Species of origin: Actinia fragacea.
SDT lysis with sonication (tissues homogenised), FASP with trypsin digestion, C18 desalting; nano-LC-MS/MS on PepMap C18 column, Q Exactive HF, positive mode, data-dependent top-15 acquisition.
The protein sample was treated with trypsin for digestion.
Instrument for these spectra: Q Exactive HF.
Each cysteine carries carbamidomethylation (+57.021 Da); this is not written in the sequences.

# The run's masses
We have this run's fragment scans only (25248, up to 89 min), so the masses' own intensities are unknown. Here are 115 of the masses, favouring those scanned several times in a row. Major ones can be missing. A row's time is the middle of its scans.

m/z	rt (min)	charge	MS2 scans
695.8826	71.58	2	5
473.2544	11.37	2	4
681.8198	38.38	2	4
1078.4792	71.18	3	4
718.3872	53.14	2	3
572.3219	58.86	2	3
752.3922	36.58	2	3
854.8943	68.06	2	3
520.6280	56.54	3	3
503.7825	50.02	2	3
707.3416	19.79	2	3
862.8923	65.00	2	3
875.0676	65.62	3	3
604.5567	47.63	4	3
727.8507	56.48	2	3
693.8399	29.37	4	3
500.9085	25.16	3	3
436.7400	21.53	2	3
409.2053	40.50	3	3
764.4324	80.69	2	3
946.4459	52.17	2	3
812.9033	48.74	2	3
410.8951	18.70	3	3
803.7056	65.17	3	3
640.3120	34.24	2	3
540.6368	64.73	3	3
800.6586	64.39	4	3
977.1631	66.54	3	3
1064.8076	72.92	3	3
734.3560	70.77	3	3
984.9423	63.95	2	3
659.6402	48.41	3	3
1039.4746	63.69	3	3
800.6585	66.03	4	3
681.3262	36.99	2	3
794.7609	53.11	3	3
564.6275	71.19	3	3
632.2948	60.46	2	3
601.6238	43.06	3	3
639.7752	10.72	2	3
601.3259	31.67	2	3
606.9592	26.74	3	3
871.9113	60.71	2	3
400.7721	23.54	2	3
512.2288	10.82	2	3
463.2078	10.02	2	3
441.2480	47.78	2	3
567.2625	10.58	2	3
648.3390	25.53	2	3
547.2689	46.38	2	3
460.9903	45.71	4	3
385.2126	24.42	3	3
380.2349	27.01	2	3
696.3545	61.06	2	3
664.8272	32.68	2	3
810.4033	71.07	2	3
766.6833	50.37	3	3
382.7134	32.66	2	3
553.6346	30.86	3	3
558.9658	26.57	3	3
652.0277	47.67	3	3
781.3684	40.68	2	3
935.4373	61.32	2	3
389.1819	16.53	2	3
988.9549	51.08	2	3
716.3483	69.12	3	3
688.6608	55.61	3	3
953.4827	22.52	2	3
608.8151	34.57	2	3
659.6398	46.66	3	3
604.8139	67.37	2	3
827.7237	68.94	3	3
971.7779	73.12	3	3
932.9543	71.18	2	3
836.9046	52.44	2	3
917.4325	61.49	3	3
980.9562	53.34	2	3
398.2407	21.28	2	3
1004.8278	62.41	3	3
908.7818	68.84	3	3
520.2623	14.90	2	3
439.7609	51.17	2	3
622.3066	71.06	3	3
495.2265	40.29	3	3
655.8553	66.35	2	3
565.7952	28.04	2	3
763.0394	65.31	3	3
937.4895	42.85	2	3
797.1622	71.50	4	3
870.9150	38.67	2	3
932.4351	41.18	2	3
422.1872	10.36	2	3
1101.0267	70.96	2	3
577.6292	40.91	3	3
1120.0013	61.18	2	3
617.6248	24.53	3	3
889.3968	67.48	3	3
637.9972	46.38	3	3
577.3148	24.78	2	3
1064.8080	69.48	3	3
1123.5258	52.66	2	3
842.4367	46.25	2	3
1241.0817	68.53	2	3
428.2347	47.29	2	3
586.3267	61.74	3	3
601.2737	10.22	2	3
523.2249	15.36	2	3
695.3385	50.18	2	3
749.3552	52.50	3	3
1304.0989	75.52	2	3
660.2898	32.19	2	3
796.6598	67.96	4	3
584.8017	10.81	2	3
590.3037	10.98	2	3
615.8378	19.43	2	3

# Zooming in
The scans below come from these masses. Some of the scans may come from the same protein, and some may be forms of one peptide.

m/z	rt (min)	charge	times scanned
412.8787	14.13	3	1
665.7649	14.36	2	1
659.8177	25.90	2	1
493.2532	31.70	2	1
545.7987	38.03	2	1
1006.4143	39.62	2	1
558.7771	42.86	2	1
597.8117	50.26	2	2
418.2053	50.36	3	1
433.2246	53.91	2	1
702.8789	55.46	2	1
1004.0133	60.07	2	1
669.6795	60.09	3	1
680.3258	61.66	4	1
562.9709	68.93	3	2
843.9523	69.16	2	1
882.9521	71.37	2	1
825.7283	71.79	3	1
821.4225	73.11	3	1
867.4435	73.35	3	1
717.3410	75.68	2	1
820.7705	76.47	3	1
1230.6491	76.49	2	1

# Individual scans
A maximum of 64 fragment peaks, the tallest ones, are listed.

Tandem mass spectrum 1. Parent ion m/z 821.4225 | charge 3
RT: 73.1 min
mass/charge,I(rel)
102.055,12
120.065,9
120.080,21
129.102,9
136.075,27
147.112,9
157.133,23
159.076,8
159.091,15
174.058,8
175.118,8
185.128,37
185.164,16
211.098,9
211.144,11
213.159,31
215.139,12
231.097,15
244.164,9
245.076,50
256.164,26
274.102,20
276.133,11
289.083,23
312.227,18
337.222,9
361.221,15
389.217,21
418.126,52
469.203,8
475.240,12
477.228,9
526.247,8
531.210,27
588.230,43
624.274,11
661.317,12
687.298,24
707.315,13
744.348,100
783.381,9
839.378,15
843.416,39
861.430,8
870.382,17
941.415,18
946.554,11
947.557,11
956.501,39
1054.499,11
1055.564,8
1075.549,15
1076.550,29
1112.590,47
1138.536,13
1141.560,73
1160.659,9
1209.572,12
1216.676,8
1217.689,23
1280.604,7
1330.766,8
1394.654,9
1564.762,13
Best hit: ALALTEDAIGLNAANYTVWHYR
Conf.: 99%
Not ruled out: none
Source protein: Protein farnesyltransferase/geranylgeranyltransferase type-1 subunit alpha (LOC116308426, A0A6P8J3W0, Actinia tenebrosa)
Annotation: y1 (175.12) | y3 (475.24) | y4 (661.32) | y6 (861.43) | y8 (1138.54) | y9 (1209.57) | y10 (1280.60) | y11 (1394.65) | y13 (1564.76) | b2 (185.13) | b3 (256.16) | y6-H2O (843.42) | a2 (157.13) | imm. E (102.06) | imm. Y (136.08) | imm. W (159.09)

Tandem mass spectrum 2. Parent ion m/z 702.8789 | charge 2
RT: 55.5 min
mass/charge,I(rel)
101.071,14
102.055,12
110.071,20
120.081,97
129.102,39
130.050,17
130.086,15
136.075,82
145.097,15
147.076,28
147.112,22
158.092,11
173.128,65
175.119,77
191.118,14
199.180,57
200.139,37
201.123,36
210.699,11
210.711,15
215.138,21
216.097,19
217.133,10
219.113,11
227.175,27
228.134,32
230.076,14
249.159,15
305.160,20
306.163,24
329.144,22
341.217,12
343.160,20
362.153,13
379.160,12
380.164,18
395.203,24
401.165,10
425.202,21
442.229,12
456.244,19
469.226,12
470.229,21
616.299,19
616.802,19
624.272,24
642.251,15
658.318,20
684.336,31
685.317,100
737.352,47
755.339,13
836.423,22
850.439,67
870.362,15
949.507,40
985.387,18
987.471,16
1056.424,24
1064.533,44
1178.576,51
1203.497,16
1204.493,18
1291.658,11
Best hit: ILNDVILNDYGR
Conf.: 99%
Not ruled out: none
Source protein: Uncharacterized protein LOC116302627 (LOC116302627, A0A6P8IMP1, Actinia tenebrosa)
Annotation: y1 (175.12) | y3 (395.20) | y5 (624.27) | y6 (737.35) | y7 (850.44) | y8 (949.51) | y9 (1064.53) | y10 (1178.58) | y11 (1291.66) | b2 (227.18) | b3 (341.22) | b4 (456.24) | y1-NH3 (158.09) | a2 (199.18) | internal-NDV (329.14) | internal-LND (343.16) | internal-LNDV (442.23) | imm. Y (136.08)

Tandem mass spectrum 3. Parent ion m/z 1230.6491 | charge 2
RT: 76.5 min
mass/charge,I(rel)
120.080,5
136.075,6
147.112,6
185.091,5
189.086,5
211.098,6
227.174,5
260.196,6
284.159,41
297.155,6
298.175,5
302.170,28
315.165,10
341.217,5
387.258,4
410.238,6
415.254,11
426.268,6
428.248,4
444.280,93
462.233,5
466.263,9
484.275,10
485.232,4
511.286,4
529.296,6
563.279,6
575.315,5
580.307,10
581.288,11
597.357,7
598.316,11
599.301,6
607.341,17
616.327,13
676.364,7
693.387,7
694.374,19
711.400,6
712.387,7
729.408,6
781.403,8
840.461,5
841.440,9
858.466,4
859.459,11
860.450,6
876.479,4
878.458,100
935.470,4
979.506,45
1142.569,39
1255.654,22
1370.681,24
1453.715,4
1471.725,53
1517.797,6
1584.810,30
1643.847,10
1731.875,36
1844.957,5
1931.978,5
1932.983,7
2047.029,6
Best hit: STLLNSLFLTDLYTPSSYPSIK
Conf.: 99%
Not ruled out: none
Source protein: Septin (LOC116306963, A0A6P8IZJ3, Actinia tenebrosa)
Annotation: y1 (147.11) | y2 (260.20) | y4 (444.28) | y5 (607.34) | y6 (694.37) | y7 (781.40) | y8 (878.46) | y9 (979.51) | y10 (1142.57) | y11 (1255.65) | y12 (1370.68) | y13 (1471.73) | y14 (1584.81) | y15 (1731.88) | y16 (1844.96) | y17 (1931.98) | b2 (189.09) | b3 (302.17) | b4 (415.25) | b5 (529.30) | b6 (616.33) | b7 (729.41) | b8 (876.48) | y4-H2O (426.27) | y6-H2O (676.36) | y8-H2O (860.45) | y13-H2O (1453.72) | b3-H2O (284.16) | b5-H2O (511.29) | b6-H2O (598.32) | b6-NH3 (599.30) | b7-H2O (711.40) | b7-NH3 (712.39) | b8-H2O (858.47) | b8-NH3 (859.46) | a4 (387.26) | internal-PS (185.09) | internal-LL (227.17) | internal-LNS-H2O (297.16) | internal-PSI (298.18) | internal-LNS (315.17) | internal-LLN (341.22) | internal-LLNS (428.25) | internal-NSLF (462.23) | imm. F (120.08) | imm. Y (136.08) | y17 M+1 (1932.98)

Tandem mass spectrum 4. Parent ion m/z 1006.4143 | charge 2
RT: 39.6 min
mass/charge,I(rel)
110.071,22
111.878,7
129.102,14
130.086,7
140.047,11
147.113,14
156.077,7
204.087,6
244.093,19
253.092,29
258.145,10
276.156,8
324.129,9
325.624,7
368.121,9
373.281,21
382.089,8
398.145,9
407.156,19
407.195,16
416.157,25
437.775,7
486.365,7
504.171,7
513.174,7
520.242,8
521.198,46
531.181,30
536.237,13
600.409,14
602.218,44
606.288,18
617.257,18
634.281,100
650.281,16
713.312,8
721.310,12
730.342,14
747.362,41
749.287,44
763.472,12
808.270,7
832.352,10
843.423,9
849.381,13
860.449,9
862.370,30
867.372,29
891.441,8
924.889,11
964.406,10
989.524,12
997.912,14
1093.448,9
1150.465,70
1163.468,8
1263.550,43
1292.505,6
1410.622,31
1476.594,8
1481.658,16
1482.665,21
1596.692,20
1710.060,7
Best hit: YDHDAFLGEDQANEMEK
Conf.: 90%
Not ruled out: none
Source protein: Reticulocalbin-3 (LOC116295890, A0A6P8HTJ0, Actinia tenebrosa)
Annotation: y1 (147.11) | y2 (276.16) | y3 (407.20) | y4 (536.24) | y5 (650.28) | y6 (721.31) | y7 (849.38) | y8 (964.41) | y9 (1093.45) | y10 (1150.47) | y11 (1263.55) | y12 (1410.62) | y13 (1481.66) | y14 (1596.69) | y15²⁺ (867.37) | y16²⁺ (924.89) | b3 (416.16) | b4 (531.18) | b5 (602.22) | b6 (749.29) | b7 (862.37) | b10 (1163.47) | b13 (1476.59) | y1-H2O (129.10) | y1-NH3 (130.09) | y2-H2O (258.15) | y7-NH3 (832.35) | b3-H2O (398.15) | b4-H2O (513.17) | prec-NH3²⁺ (997.91) | internal-DQ (244.09) | internal-DH (253.09) | internal-HDA (324.13) | internal-DHD (368.12) | imm. H (110.07) | y13 M+1 (1482.67)

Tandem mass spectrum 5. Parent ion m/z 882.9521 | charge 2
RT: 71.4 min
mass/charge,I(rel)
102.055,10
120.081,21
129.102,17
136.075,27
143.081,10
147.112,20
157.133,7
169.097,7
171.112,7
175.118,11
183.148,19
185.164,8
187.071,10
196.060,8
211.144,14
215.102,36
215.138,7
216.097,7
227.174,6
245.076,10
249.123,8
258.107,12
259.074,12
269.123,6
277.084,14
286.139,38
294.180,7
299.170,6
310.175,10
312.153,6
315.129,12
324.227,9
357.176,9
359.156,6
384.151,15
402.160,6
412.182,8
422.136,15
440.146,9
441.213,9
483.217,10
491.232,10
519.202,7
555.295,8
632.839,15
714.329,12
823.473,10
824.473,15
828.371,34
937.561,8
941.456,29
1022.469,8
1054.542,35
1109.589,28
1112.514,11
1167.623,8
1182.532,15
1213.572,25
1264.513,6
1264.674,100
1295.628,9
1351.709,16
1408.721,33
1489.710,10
Best hit: VDAAGSPILLNCLMYK
Conf.: 99%
Not ruled out: none
Source protein: dolichyl-diphosphooligosaccharide--protein glycotransferase (LOC116301005, A0A6P8IGF5, Actinia tenebrosa)
Annotation: y1 (147.11) | y2 (310.18) | y3 (441.21) | y5 (714.33) | y6 (828.37) | y7 (941.46) | y8 (1054.54) | y9 (1167.62) | y10 (1264.67) | y10²⁺ (632.84) | y11 (1351.71) | y12 (1408.72) | b2 (215.10) | b3 (286.14) | b4 (357.18) | y1-H2O (129.10) | b6-H2O (483.22) | internal-AA (143.08) | internal-PI-CO (183.15) | internal-DA (187.07) | internal-PI (211.14) | internal-AGS (216.10) | internal-IL (227.17) | internal-DAA (258.11) | internal-DAAG (315.13) | internal-PIL (324.23) | internal-NCLM (519.20) | imm. Y (136.08)

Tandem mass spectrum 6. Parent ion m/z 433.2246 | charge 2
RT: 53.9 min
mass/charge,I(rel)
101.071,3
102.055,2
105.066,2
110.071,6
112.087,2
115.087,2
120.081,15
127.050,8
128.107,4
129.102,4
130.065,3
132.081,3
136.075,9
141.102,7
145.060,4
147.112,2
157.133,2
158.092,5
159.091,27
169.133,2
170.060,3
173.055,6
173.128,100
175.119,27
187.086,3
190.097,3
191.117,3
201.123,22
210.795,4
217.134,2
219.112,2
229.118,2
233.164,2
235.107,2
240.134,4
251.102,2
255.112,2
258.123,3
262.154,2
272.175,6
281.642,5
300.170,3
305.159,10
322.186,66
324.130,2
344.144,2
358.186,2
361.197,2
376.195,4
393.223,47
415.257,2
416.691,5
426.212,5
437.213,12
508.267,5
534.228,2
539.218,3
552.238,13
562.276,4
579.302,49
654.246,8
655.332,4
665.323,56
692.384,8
Best hit: SILDDFR
Conf.: 98%
Not ruled out: none
Source protein: dolichyl-diphosphooligosaccharide--protein glycotransferase (LOC116301005, A0A6P8IGF5, Actinia tenebrosa)
Annotation: y1 (175.12) | y2 (322.19) | y3 (437.21) | y4 (552.24) | y5 (665.32) | b2 (201.12) | y1-NH3 (158.09) | y2-NH3 (305.16) | y4-H2O (534.23) | a2 (173.13) | internal-LD (229.12) | internal-LDD (344.14) | imm. R-NH3 (112.09) | imm. F (120.08)

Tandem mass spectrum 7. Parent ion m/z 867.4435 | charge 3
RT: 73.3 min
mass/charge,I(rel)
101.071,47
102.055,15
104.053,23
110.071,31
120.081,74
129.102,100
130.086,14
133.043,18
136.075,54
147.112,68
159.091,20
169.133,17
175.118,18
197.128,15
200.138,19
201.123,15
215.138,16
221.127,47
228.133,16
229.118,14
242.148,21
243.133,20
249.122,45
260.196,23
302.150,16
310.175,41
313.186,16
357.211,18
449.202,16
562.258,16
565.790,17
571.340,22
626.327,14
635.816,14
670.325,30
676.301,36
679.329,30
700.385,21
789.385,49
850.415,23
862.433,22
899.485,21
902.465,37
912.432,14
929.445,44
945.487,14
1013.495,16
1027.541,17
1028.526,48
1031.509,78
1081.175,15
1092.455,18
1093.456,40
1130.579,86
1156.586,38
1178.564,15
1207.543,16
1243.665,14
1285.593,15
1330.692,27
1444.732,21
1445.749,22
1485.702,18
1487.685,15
Best hit: KVETIEDNVQNSLVEILNHDYK
Conf.: 99%
Not ruled out: none
Source protein: phenylalanine--tRNA ligase (LOC116287962, A0A6P8HDA5, Actinia tenebrosa)
Annotation: y1 (147.11) | y2 (310.18) | y4 (562.26) | y5 (676.30) | y6 (789.39) | y7 (902.47) | y8 (1031.51) | y9 (1130.58) | y9²⁺ (565.79) | y10 (1243.67) | y11 (1330.69) | y12 (1444.73) | b3 (357.21) | b5 (571.34) | b6 (700.39) | b8 (929.45) | b9 (1028.53) | b10 (1156.59) | b11²⁺ (635.82) | b12²⁺ (679.33) | y1-H2O (129.10) | y1-NH3 (130.09) | y8-H2O (1013.50) | y20-NH3²⁺ (1178.56) | b8-NH3 (912.43) | b12-H2O²⁺ (670.33) | internal-TI-H2O (197.13) | internal-VQ-CO (200.14) | internal-SL (201.12) | internal-TI (215.14) | internal-VQ (228.13) | internal-VE (229.12) | internal-IE (243.13) | imm. Q (101.07) | imm. E (102.06) | imm. H (110.07) | imm. Y (136.08)

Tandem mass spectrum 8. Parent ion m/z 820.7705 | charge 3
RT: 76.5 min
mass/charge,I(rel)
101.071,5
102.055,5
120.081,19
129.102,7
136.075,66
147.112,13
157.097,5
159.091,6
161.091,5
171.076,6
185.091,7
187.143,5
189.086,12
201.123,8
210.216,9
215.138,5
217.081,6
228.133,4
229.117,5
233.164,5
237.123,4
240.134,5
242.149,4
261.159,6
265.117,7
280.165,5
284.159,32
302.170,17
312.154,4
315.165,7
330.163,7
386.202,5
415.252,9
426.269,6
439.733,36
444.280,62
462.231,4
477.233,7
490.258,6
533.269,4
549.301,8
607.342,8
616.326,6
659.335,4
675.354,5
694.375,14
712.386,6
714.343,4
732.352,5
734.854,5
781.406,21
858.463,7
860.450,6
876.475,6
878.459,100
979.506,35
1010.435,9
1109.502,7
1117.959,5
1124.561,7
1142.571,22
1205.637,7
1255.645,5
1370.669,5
The same neutral mass as scan 3, at another charge and at about the same time. The peaks in common include scan 3's y5, y6, y7, y8, y9, y10, y11 and y12.
Best hit: STLLNSLFLTDLYTPSSYPSIK
Conf.: 99%
Not ruled out: none
Source protein: Septin (LOC116306963, A0A6P8IZJ3, Actinia tenebrosa)
Annotation: y1 (147.11) | y4 (444.28) | y5 (607.34) | y6 (694.38) | y7 (781.41) | y8 (878.46) | y8²⁺ (439.73) | y9 (979.51) | y9²⁺ (490.26) | y10 (1142.57) | y11 (1255.65) | y12 (1370.67) | b2 (189.09) | b3 (302.17) | b4 (415.25) | b6 (616.33) | b8 (876.48) | b11 (1205.64) | y1-H2O (129.10) | y4-H2O (426.27) | y8-H2O (860.45) | y10-H2O (1124.56) | b2-H2O (171.08) | b3-H2O (284.16) | b7-NH3 (712.39) | b8-H2O (858.46) | a2 (161.09) | internal-PS-CO (157.10) | internal-PS (185.09) | internal-TL-CO (187.14) | internal-SL (201.12) | internal-TL (215.14) | internal-TD (217.08) | internal-LN (228.13) | internal-DL (229.12) | internal-LF-CO (233.16) | internal-YT-CO (237.12) | internal-LF (261.16) | internal-YT (265.12) | internal-LTD-H2O (312.15) | internal-LNS (315.17) | internal-LTD (330.16) | internal-NSLF (462.23) | internal-FLTD (477.23) | imm. F (120.08) | imm. Y (136.08)

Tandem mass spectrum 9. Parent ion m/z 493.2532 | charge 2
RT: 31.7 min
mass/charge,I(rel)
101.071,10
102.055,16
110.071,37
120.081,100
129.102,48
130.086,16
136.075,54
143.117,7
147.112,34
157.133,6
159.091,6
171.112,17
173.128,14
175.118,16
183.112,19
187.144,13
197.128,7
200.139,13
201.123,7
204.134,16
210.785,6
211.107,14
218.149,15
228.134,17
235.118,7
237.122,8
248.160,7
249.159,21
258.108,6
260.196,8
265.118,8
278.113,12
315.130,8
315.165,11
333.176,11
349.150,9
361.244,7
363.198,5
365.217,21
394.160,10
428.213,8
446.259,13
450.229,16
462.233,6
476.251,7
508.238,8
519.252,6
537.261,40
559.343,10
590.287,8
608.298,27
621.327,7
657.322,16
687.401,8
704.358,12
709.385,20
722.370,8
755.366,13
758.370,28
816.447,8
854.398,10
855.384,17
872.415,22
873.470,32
Best hit: LNTYEFAK
Conf.: 99%
Not ruled out: none
Source protein: phenylalanine--tRNA ligase (LOC116287962, A0A6P8HDA5, Actinia tenebrosa)
Annotation: y1 (147.11) | y2 (218.15) | y3 (365.22) | y5 (657.32) | y6 (758.37) | y7 (872.42) | b2 (228.13) | y1-H2O (129.10) | y1-NH3 (130.09) | y2-NH3 (201.12) | y4-H2O (476.25) | y7-H2O (854.40) | y7-NH3 (855.38) | b2-NH3 (211.11) | a2 (200.14) | internal-TYE (394.16) | imm. E (102.06) | imm. F (120.08) | imm. Y (136.08)

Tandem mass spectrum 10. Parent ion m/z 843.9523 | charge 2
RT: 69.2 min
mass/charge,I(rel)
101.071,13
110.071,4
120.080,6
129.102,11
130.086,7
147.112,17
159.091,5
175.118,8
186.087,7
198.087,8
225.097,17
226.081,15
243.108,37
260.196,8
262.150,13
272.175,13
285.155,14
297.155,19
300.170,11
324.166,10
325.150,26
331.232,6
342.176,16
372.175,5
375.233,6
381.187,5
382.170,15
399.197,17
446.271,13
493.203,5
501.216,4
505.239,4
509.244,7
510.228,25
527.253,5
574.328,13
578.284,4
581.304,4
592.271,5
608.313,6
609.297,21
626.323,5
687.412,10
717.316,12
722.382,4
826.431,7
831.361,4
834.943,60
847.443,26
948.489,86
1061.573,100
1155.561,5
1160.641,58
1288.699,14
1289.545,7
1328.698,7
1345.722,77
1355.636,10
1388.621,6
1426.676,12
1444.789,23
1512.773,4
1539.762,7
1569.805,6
Best hit: QNVGQVITCLQALSR
Conf.: 99%
Not ruled out: none
Source protein: Myophilin-like isoform X1 (LOC116302598, A0A6P8IMJ4, Actinia tenebrosa)
Annotation: y1 (175.12) | y2 (262.15) | y3 (375.23) | y4 (446.27) | y5 (574.33) | y6 (687.41) | y7 (847.44) | y8 (948.49) | y9 (1061.57) | y10 (1160.64) | y11 (1288.70) | y12 (1345.72) | y13 (1444.79) | b2 (243.11) | b3 (342.18) | b4 (399.20) | b5 (527.25) | b6 (626.32) | b14 (1512.77) | y12-NH3 (1328.70) | b2-H2O (225.10) | b2-NH3 (226.08) | b3-H2O (324.17) | b3-NH3 (325.15) | b4-H2O (381.19) | b4-NH3 (382.17) | b5-H2O (509.24) | b5-NH3 (510.23) | b6-H2O (608.31) | b6-NH3 (609.30) | b7-NH3 (722.38) | a1 (101.07) | prec-H2O²⁺ (834.94) | internal-GQ (186.09) | internal-VGQ (285.16)

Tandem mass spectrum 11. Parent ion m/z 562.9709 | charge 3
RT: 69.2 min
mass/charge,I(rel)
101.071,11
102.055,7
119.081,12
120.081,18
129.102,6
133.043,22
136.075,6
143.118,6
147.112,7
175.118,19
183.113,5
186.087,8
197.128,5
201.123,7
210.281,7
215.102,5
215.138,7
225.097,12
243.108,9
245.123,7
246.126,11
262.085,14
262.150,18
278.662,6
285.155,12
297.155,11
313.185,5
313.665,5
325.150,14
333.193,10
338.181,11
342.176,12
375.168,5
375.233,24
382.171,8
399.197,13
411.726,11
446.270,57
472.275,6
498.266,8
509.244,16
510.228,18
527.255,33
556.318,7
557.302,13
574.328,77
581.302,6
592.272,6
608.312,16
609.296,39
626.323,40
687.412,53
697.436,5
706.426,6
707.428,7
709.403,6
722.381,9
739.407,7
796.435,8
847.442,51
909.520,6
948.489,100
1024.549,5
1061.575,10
The same neutral mass as scan 10, in a different charge state and at about the same time. The peaks in common include scan 10's y2, y3, y4, y5, y6, y7, y8 and y9.
Best hit: QNVGQVITCLQALSR
Conf.: 99%
Not ruled out: none
Source protein: Myophilin-like isoform X1 (LOC116302598, A0A6P8IMJ4, Actinia tenebrosa)
Annotation: y1 (175.12) | y2 (262.15) | y3 (375.23) | y4 (446.27) | y5 (574.33) | y6 (687.41) | y7 (847.44) | y8 (948.49) | y9 (1061.58) | b2 (243.11) | b3 (342.18) | b4 (399.20) | b5 (527.26) | b6 (626.32) | b7 (739.41) | y2-NH3 (245.12) | y5-H2O (556.32) | y5-H2O²⁺ (278.66) | b2-H2O (225.10) | b3-NH3 (325.15) | b4-NH3 (382.17) | b5-H2O (509.24) | b5-NH3 (510.23) | b6-H2O (608.31) | b6-NH3 (609.30) | b7-NH3 (722.38) | a1 (101.07) | internal-LS-H2O (183.11) | internal-GQ (186.09) | internal-IT-H2O (197.13) | internal-LS (201.12) | internal-IT (215.14) | internal-TC (262.09) | internal-VGQ (285.16) | internal-LQA (313.19) | internal-ITC (375.17) | imm. C(cam) (133.04)

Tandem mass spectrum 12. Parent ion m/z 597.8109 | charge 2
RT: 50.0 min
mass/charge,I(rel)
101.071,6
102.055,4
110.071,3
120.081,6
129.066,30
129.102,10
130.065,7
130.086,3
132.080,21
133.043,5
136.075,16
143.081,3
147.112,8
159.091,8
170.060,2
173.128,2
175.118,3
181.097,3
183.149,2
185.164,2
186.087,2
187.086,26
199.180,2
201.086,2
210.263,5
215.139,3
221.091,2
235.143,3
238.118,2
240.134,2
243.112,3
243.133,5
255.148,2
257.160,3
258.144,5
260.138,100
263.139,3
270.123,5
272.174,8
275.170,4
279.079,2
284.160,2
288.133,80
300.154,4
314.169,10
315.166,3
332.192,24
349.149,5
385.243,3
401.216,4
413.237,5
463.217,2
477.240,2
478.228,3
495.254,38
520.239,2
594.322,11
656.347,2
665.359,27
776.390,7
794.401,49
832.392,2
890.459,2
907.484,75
Best hit: none found

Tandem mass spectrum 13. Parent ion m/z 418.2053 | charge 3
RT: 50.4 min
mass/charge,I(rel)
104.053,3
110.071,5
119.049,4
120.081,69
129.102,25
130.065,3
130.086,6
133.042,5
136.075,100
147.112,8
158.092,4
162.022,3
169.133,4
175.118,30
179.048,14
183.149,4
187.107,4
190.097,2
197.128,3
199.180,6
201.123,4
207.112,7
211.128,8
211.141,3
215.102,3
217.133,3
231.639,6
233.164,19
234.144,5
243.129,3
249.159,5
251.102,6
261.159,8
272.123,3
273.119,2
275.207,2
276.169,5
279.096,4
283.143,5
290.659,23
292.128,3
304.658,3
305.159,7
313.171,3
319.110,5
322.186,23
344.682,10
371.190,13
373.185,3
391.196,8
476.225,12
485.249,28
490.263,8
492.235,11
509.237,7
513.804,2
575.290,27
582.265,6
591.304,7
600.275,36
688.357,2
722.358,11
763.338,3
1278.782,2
Best hit: FKDVYDYFR
Conf.: 99%
Not ruled out: none
Source protein: Protein farnesyltransferase/geranylgeranyltransferase type-1 subunit alpha (LOC116308426, A0A6P8J3W0, Actinia tenebrosa)
Annotation: y1 (175.12) | y2 (322.19) | y3 (485.25) | y3²⁺ (243.13) | y4 (600.28) | y5 (763.34) | b2 (276.17) | b3 (391.20) | b4 (490.26) | y1-NH3 (158.09) | y2-NH3 (305.16) | y4-H2O (582.27) | y4-NH3²⁺ (292.13) | b3-H2O (373.19) | internal-DV-CO (187.11) | internal-DV (215.10) | internal-YD-CO (251.10) | internal-YD (279.10) | imm. F (120.08) | imm. Y (136.08)

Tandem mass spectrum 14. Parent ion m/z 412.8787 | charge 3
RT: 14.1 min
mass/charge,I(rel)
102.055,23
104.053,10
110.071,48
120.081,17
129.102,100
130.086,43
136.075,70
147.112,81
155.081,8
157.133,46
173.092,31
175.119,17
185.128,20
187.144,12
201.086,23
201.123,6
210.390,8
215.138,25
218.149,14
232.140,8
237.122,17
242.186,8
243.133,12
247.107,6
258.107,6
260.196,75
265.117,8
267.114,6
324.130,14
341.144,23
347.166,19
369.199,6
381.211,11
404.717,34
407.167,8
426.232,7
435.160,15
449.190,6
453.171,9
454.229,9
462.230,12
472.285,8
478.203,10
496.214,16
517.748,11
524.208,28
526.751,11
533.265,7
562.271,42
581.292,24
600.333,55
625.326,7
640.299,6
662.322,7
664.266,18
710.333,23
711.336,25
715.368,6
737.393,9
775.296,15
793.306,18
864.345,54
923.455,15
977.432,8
Best hit: IAEGEHPQDIK
Conf.: 99%
Not ruled out: none
Source protein: dolichyl-diphosphooligosaccharide--protein glycotransferase (LOC116301005, A0A6P8IGF5, Actinia tenebrosa)
Annotation: y1 (147.11) | y2 (260.20) | y5 (600.33) | y6 (737.39) | y6²⁺ (369.20) | y8 (923.46) | y8²⁺ (462.23) | y9²⁺ (526.75) | y10²⁺ (562.27) | b2 (185.13) | b9 (977.43) | y1-H2O (129.10) | y1-NH3 (130.09) | y2-H2O (242.19) | y9-H2O²⁺ (517.75) | a2 (157.13) | internal-AEG (258.11) | internal-GEH (324.13) | internal-PQD (341.14) | internal-EGEH (453.17) | internal-PQDI (454.23) | internal-HPQD (478.20) | imm. E (102.06) | imm. H (110.07)

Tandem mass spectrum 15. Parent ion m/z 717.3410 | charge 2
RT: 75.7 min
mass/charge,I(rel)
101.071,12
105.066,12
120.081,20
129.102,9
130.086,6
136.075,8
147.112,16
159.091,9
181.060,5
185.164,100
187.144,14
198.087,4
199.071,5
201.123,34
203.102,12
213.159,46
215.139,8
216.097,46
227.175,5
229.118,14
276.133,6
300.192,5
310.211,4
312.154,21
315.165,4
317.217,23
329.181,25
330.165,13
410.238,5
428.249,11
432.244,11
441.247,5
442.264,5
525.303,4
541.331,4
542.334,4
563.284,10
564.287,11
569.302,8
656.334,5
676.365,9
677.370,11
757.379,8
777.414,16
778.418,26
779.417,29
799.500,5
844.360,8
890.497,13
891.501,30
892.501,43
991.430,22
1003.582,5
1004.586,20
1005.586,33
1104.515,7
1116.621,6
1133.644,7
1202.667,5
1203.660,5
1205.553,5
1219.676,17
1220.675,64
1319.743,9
Best hit: DITLFQCDFFK
Conf.: 99%
Not ruled out: none
Source protein: thiopurine S-methyltransferase (LOC116308911, A0A6P8J5A9, Actinia tenebrosa)
Annotation: y1 (147.11) | y3 (441.25) | y6 (844.36) | y7 (991.43) | y8 (1104.52) | y9 (1205.55) | b2 (229.12) | b3 (330.17) | y1-H2O (129.10) | y1-NH3 (130.09) | b3-H2O (312.15) | a2 (201.12) | imm. Q (101.07) | imm. F (120.08)

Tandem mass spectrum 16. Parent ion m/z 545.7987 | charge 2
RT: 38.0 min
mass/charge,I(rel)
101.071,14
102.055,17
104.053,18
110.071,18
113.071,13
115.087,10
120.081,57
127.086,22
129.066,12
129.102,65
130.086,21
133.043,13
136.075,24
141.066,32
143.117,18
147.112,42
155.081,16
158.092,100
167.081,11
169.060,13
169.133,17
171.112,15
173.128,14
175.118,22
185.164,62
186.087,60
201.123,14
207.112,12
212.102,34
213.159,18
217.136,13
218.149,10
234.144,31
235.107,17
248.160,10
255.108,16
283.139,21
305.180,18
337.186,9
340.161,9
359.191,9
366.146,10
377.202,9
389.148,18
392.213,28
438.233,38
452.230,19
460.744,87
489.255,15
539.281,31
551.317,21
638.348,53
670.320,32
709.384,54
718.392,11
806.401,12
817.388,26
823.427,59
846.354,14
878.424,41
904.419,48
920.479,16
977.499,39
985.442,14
Best hit: LGPNASIGFSK
Conf.: 99%
Not ruled out: none
Source protein: phenylalanine--tRNA ligase (LOC116287962, A0A6P8HDA5, Actinia tenebrosa)
Annotation: y1 (147.11) | y2 (234.14) | y4 (438.23) | y5 (551.32) | y6 (638.35) | y7 (709.38) | y8 (823.43) | y9 (920.48) | y9²⁺ (460.74) | y10 (977.50) | y10²⁺ (489.26) | b2 (171.11) | y1-H2O (129.10) | y1-NH3 (130.09) | y8-NH3 (806.40) | y9-NH3²⁺ (452.23) | a2 (143.12) | internal-PNA (283.14) | internal-GPNA (340.16) | imm. F (120.08)

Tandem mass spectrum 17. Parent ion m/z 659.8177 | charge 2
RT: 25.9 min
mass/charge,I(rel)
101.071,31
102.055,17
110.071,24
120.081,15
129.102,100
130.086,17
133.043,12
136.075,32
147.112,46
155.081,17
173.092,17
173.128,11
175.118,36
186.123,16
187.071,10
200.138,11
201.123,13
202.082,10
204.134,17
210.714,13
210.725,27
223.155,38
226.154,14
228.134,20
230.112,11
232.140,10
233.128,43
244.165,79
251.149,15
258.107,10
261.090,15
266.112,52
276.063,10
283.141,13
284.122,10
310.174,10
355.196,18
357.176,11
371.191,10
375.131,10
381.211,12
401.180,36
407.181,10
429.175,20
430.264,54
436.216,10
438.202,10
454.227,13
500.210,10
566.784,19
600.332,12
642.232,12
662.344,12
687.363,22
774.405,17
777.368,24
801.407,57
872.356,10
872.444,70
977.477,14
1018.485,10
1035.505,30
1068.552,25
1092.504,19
Best hit: EGPYANSNLEPK
Conf.: 99%
Not ruled out: none
Source protein: Guanylate cyclase (LOC116293024, A0A6P8HUJ0, Actinia tenebrosa)
Annotation: y1 (147.11) | y2 (244.17) | y5 (600.33) | y6 (687.36) | y7 (801.41) | y8 (872.44) | y9 (1035.51) | y10²⁺ (566.78) | b2 (187.07) | b3 (284.12) | y1-H2O (129.10) | y1-NH3 (130.09) | y2-H2O (226.15) | y3-H2O (355.20) | y9-NH3 (1018.49) | b3-H2O (266.11) | b4-H2O (429.18) | b5-H2O (500.21) | a1 (102.06) | internal-NLE (357.18) | internal-NLEP (454.23) | imm. Y (136.08)

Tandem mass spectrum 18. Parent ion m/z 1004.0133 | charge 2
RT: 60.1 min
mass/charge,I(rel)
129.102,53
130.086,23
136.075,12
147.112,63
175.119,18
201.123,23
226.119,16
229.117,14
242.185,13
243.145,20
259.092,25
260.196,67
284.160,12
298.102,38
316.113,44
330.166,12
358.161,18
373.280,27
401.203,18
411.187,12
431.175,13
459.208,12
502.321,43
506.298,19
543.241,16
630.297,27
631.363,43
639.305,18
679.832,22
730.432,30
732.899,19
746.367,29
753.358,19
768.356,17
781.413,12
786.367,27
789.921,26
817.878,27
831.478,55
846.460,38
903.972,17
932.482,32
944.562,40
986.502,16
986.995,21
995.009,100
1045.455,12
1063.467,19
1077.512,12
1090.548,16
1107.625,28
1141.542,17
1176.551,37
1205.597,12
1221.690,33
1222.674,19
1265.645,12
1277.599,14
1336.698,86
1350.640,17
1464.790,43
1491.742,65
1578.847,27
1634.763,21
Best hit: EADLNKDNYLTVEEIIK
Conf.: 99%
Not ruled out: none
Source protein: Reticulocalbin-3 (LOC116295890, A0A6P8HTJ0, Actinia tenebrosa)
Annotation: y1 (147.11) | y2 (260.20) | y3 (373.28) | y4 (502.32) | y5 (631.36) | y6 (730.43) | y7 (831.48) | y8 (944.56) | y9 (1107.63) | y11 (1336.70) | y12 (1464.79) | y12²⁺ (732.90) | y13 (1578.85) | y13²⁺ (789.92) | y14²⁺ (846.46) | y15²⁺ (903.97) | b3 (316.11) | b5 (543.24) | b7 (786.37) | b9 (1063.47) | b10 (1176.55) | b11 (1277.60) | b11²⁺ (639.31) | b13²⁺ (753.36) | b14 (1634.76) | b14²⁺ (817.88) | y1-H2O (129.10) | y1-NH3 (130.09) | y2-H2O (242.19) | y13-NH3²⁺ (781.41) | b3-H2O (298.10) | b4-H2O (411.19) | b7-H2O (768.36) | b9-H2O (1045.46) | b11-H2O²⁺ (630.30) | b12-H2O²⁺ (679.83) | prec-H2O²⁺ (995.01) | internal-TV (201.12) | internal-DL (229.12) | internal-NK (243.15) | internal-EE (259.09) | internal-TVE (330.17) | internal-VEE (358.16) | internal-TVEE (459.21) | imm. Y (136.08)

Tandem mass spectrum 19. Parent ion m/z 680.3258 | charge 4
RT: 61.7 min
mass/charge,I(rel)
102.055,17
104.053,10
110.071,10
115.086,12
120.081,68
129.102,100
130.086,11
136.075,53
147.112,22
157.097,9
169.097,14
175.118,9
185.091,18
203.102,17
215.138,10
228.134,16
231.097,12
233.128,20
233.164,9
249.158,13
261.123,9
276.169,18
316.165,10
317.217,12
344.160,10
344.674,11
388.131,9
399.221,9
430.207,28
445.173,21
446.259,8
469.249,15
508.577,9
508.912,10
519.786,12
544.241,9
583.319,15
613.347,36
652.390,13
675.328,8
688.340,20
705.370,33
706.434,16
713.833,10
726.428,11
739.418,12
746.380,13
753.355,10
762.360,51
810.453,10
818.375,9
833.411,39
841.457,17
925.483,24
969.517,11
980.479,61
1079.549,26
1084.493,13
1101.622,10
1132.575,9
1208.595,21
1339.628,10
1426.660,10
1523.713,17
Best hit: FKPAFNPYTEPSMEVFSYHEGLK
Conf.: 99%
Not ruled out: none
Source protein: phenylalanine--tRNA ligase (LOC116287962, A0A6P8HDA5, Actinia tenebrosa)
Annotation: y1 (147.11) | y3 (317.22) | y4 (446.26) | y5 (583.32) | y6 (746.38) | y7 (833.41) | y8 (980.48) | y9 (1079.55) | y10 (1208.60) | y11 (1339.63) | y12 (1426.66) | y12²⁺ (713.83) | y13 (1523.71) | y13²⁺ (762.36) | y13³⁺ (508.58) | b2 (276.17) | b6 (705.37) | y1-H2O (129.10) | y1-NH3 (130.09) | y13-H2O²⁺ (753.36) | y14-NH3²⁺ (818.38) | b6-NH3 (688.34) | b6-NH3²⁺ (344.67) | internal-PS-CO (157.10) | internal-PA (169.10) | internal-PS (185.09) | internal-TE-CO (203.10) | internal-TE (231.10) | internal-PY-CO (233.13) | internal-PY (261.12) | internal-PAF (316.17) | internal-PAFN (430.21) | internal-EPSM (445.17) | internal-PSMEV (544.24) | imm. E (102.06) | imm. M (104.05) | imm. H (110.07) | imm. F (120.08) | imm. Y (136.08) | y13³⁺ M+1 (508.91)

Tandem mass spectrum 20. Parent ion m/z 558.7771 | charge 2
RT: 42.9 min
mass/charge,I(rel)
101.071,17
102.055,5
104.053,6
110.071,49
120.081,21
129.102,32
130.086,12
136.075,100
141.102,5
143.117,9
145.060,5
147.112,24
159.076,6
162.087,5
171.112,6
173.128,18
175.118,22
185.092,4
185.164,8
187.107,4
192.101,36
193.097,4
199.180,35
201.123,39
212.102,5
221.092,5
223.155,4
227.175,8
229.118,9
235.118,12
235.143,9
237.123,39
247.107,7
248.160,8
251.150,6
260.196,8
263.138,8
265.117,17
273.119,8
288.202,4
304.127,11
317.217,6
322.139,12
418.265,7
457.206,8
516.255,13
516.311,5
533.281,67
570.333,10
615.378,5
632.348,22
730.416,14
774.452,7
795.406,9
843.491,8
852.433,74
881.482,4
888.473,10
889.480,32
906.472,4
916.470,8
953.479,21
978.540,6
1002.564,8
Best hit: YTGYVPNFR
Conf.: 99%
Not ruled out: none
Source protein: Matrilysin-like (LOC116291177, A0A6P8HNB5, Actinia tenebrosa)
Annotation: y1 (175.12) | y4 (533.28) | y5 (632.35) | y6 (795.41) | y7 (852.43) | y8 (953.48) | b2 (265.12) | b3 (322.14) | y4-NH3 (516.26) | b2-H2O (247.11) | b3-H2O (304.13) | a2 (237.12) | internal-TG (159.08) | internal-GY-CO (193.10) | internal-PN (212.10) | internal-GY (221.09) | internal-YV-CO (235.14) | internal-YV (263.14) | imm. F (120.08) | imm. Y (136.08)

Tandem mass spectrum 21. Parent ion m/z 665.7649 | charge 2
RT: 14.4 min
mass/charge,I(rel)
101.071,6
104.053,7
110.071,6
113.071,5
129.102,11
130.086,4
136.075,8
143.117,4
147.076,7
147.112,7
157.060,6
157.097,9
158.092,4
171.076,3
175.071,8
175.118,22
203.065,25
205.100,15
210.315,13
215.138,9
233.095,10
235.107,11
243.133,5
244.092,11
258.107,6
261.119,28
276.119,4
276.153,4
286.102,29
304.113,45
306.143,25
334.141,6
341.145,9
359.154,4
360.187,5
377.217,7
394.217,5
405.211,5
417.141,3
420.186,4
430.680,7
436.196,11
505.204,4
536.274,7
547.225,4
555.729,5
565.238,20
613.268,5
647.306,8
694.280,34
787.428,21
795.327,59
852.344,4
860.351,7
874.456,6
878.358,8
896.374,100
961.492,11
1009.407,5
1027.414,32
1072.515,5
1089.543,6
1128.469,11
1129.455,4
Best hit: SDTMTTEECTR
Conf.: 99%
Not ruled out: none
Source protein: Septin (LOC116306963, A0A6P8IZJ3, Actinia tenebrosa)
Annotation: y1 (175.12) | y3 (436.20) | y4 (565.24) | y5 (694.28) | y6 (795.33) | y7 (896.37) | y8 (1027.41) | y9 (1128.47) | b2 (203.07) | b3 (304.11) | y1-NH3 (158.09) | y4-H2O (547.23) | y7-H2O (878.36) | y8-H2O (1009.41) | y8-H2O²⁺ (505.20) | y9-H2O²⁺ (555.73) | b3-H2O (286.10) | b4-H2O (417.14) | a2 (175.07) | a3 (276.12) | internal-TM-CO (205.10) | internal-TM (233.10) | internal-TMT (334.14) | imm. M (104.05)
Likely also present: LEQSSPQSTGAVK (2+), giving y1 (147.11) | b2 (243.13) | y8 (787.43) | y9 (874.46) | y10 (961.49) | y11 (1089.54)

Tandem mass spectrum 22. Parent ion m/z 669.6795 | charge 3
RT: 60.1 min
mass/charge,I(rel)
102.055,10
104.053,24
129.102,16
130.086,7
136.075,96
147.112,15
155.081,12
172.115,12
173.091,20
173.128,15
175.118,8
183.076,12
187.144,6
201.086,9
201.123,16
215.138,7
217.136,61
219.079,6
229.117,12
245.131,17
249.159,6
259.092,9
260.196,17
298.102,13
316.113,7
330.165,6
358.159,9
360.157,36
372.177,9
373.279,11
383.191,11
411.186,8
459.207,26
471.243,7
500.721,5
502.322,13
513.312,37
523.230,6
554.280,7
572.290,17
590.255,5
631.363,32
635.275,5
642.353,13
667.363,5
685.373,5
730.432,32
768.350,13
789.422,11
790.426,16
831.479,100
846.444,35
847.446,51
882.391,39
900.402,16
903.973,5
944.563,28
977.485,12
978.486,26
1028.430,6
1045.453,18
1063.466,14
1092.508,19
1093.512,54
The same neutral mass as scan 18, in a different charge state and at about the same time. Recurring here: scan 18's y2, y3, y4, y5, y6, y7, y8 and y15²⁺.
Best hit: EADLNKDNYLTVEEIIK
Conf.: 99%
Not ruled out: none
Source protein: Reticulocalbin-3 (LOC116295890, A0A6P8HTJ0, Actinia tenebrosa)
Annotation: y1 (147.11) | y2 (260.20) | y3 (373.28) | y3²⁺ (187.14) | y4 (502.32) | y5 (631.36) | y6 (730.43) | y7 (831.48) | y8 (944.56) | y15²⁺ (903.97) | b2 (201.09) | b3 (316.11) | b8 (900.40) | b9 (1063.47) | y1-H2O (129.10) | y1-NH3 (130.09) | b2-H2O (183.08) | b3-H2O (298.10) | b4-H2O (411.19) | b7-H2O (768.35) | b8-H2O (882.39) | b9-H2O (1045.45) | b9-H2O²⁺ (523.23) | a1 (102.06) | a2 (173.09) | internal-TV-CO (173.13) | internal-TV (201.12) | internal-LT (215.14) | internal-DL (229.12) | internal-EE (259.09) | internal-TVE (330.17) | internal-VEE (358.16) | internal-EEI (372.18) | internal-TVEE (459.21) | internal-VEEI (471.24) | imm. Y (136.08)

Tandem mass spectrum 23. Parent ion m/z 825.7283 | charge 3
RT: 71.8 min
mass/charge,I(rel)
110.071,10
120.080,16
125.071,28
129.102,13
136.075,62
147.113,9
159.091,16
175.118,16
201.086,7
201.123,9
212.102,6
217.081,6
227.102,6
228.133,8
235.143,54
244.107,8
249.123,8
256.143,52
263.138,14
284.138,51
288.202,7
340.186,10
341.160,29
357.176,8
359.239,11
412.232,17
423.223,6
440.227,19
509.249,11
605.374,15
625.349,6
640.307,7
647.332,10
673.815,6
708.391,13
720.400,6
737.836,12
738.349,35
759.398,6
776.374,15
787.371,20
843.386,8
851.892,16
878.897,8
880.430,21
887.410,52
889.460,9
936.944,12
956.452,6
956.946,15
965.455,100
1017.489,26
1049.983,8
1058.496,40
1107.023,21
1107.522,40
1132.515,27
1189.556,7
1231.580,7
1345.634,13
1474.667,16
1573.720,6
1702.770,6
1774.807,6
Best hit: VYPWGVAEVENVDHCDFVALR
Conf.: 99%
Not ruled out: none
Source protein: Septin (LOC116306963, A0A6P8IZJ3, Actinia tenebrosa)
Annotation: y1 (175.12) | y2 (288.20) | y3 (359.24) | y5 (605.37) | y6 (720.40) | y7 (880.43) | y8 (1017.49) | y8²⁺ (509.25) | y9 (1132.52) | y10 (1231.58) | y11 (1345.63) | y12 (1474.67) | y12²⁺ (737.84) | y13²⁺ (787.37) | y14 (1702.77) | y14²⁺ (851.89) | y15²⁺ (887.41) | y16²⁺ (936.94) | y17²⁺ (965.46) | y18²⁺ (1058.50) | y19²⁺ (1107.02) | y19³⁺ (738.35) | b2 (263.14) | y14-NH3²⁺ (843.39) | y15-NH3²⁺ (878.90) | y17-H2O²⁺ (956.45) | y17-NH3²⁺ (956.95) | a2 (235.14) | internal-AE (201.09) | internal-GVA (228.13) | internal-WG (244.11) | internal-PW-CO (256.14) | internal-PW (284.14) | internal-PWG (341.16) | internal-GVAE (357.18) | internal-PWGV (440.23) | internal-PWGVAE (640.31) | imm. H (110.07) | imm. F (120.08) | imm. Y (136.08) | imm. W (159.09) | y19²⁺ M+1 (1107.52)

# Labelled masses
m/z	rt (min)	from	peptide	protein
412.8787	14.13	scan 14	IAEGEHPQDIK	dolichyl-diphosphooligosaccharide--protein glycotransferase (A0A6P8IGF5)
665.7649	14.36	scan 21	SDTMTTEECTR	Septin (A0A6P8IZJ3)
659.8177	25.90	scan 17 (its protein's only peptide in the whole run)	EGPYANSNLEPK	Guanylate cyclase (A0A6P8HUJ0) (rests on one peptide)
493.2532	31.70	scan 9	LNTYEFAK	phenylalanine--tRNA ligase (A0A6P8HDA5)
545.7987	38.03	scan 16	LGPNASIGFSK	phenylalanine--tRNA ligase (A0A6P8HDA5)
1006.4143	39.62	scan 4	YDHDAFLGEDQANEMEK	Reticulocalbin-3 (A0A6P8HTJ0)
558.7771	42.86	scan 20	YTGYVPNFR	Matrilysin-like (A0A6P8HNB5)
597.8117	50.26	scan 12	no label	-
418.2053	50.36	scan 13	FKDVYDYFR	Protein farnesyltransferase/geranylgeranyltransferase type-1 subunit alpha (A0A6P8J3W0)
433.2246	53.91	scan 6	SILDDFR	dolichyl-diphosphooligosaccharide--protein glycotransferase (A0A6P8IGF5)
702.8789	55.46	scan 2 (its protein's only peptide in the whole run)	ILNDVILNDYGR	Uncharacterized protein LOC116302627 (A0A6P8IMP1) (rests on one peptide)
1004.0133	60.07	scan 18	EADLNKDNYLTVEEIIK	Reticulocalbin-3 (A0A6P8HTJ0)
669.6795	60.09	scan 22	EADLNKDNYLTVEEIIK	Reticulocalbin-3 (A0A6P8HTJ0)
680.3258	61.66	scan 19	FKPAFNPYTEPSMEVFSYHEGLK	phenylalanine--tRNA ligase (A0A6P8HDA5)
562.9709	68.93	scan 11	QNVGQVITCLQALSR	Myophilin-like isoform X1 (A0A6P8IMJ4)
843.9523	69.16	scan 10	QNVGQVITCLQALSR	Myophilin-like isoform X1 (A0A6P8IMJ4)
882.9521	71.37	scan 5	VDAAGSPILLNCLMYK	dolichyl-diphosphooligosaccharide--protein glycotransferase (A0A6P8IGF5)
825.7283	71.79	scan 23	VYPWGVAEVENVDHCDFVALR	Septin (A0A6P8IZJ3)
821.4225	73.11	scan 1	ALALTEDAIGLNAANYTVWHYR	Protein farnesyltransferase/geranylgeranyltransferase type-1 subunit alpha (A0A6P8J3W0)
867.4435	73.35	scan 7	KVETIEDNVQNSLVEILNHDYK	phenylalanine--tRNA ligase (A0A6P8HDA5)
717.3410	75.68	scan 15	DITLFQCDFFK	thiopurine S-methyltransferase (A0A6P8J5A9)
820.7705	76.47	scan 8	STLLNSLFLTDLYTPSSYPSIK	Septin (A0A6P8IZJ3)
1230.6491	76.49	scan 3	STLLNSLFLTDLYTPSSYPSIK	Septin (A0A6P8IZJ3)

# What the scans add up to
- Scans 1 and 13: 2 peptides of Protein farnesyltransferase/geranylgeranyltransferase type-1 subunit alpha (LOC116308426, A0A6P8J3W0, Actinia tenebrosa). These scans cover residues 47-55 and 67-88 of its 317 residues.
- Scans 3, 8, 21 and 23: 3 peptides of Septin (LOC116306963, A0A6P8IZJ3, Actinia tenebrosa). These scans cover residues 44-65, 177-187 and 248-268 of its 441 residues.
- Scans 4, 18 and 22: 2 peptides of Reticulocalbin-3 (LOC116295890, A0A6P8HTJ0, Actinia tenebrosa). These scans cover residues 51-67 and 279-295 of its 318 residues.
- Scans 5, 6 and 14: 3 peptides of dolichyl-diphosphooligosaccharide--protein glycotransferase (LOC116301005, A0A6P8IGF5, Actinia tenebrosa). These scans cover residues 548-554, 650-660 and 673-688 of its 804 residues.
- Scans 7, 9, 16 and 19: 4 peptides of phenylalanine--tRNA ligase (LOC116287962, A0A6P8HDA5, Actinia tenebrosa). These scans cover residues 23-30, 99-109, 131-152 and 410-432 of its 502 residues.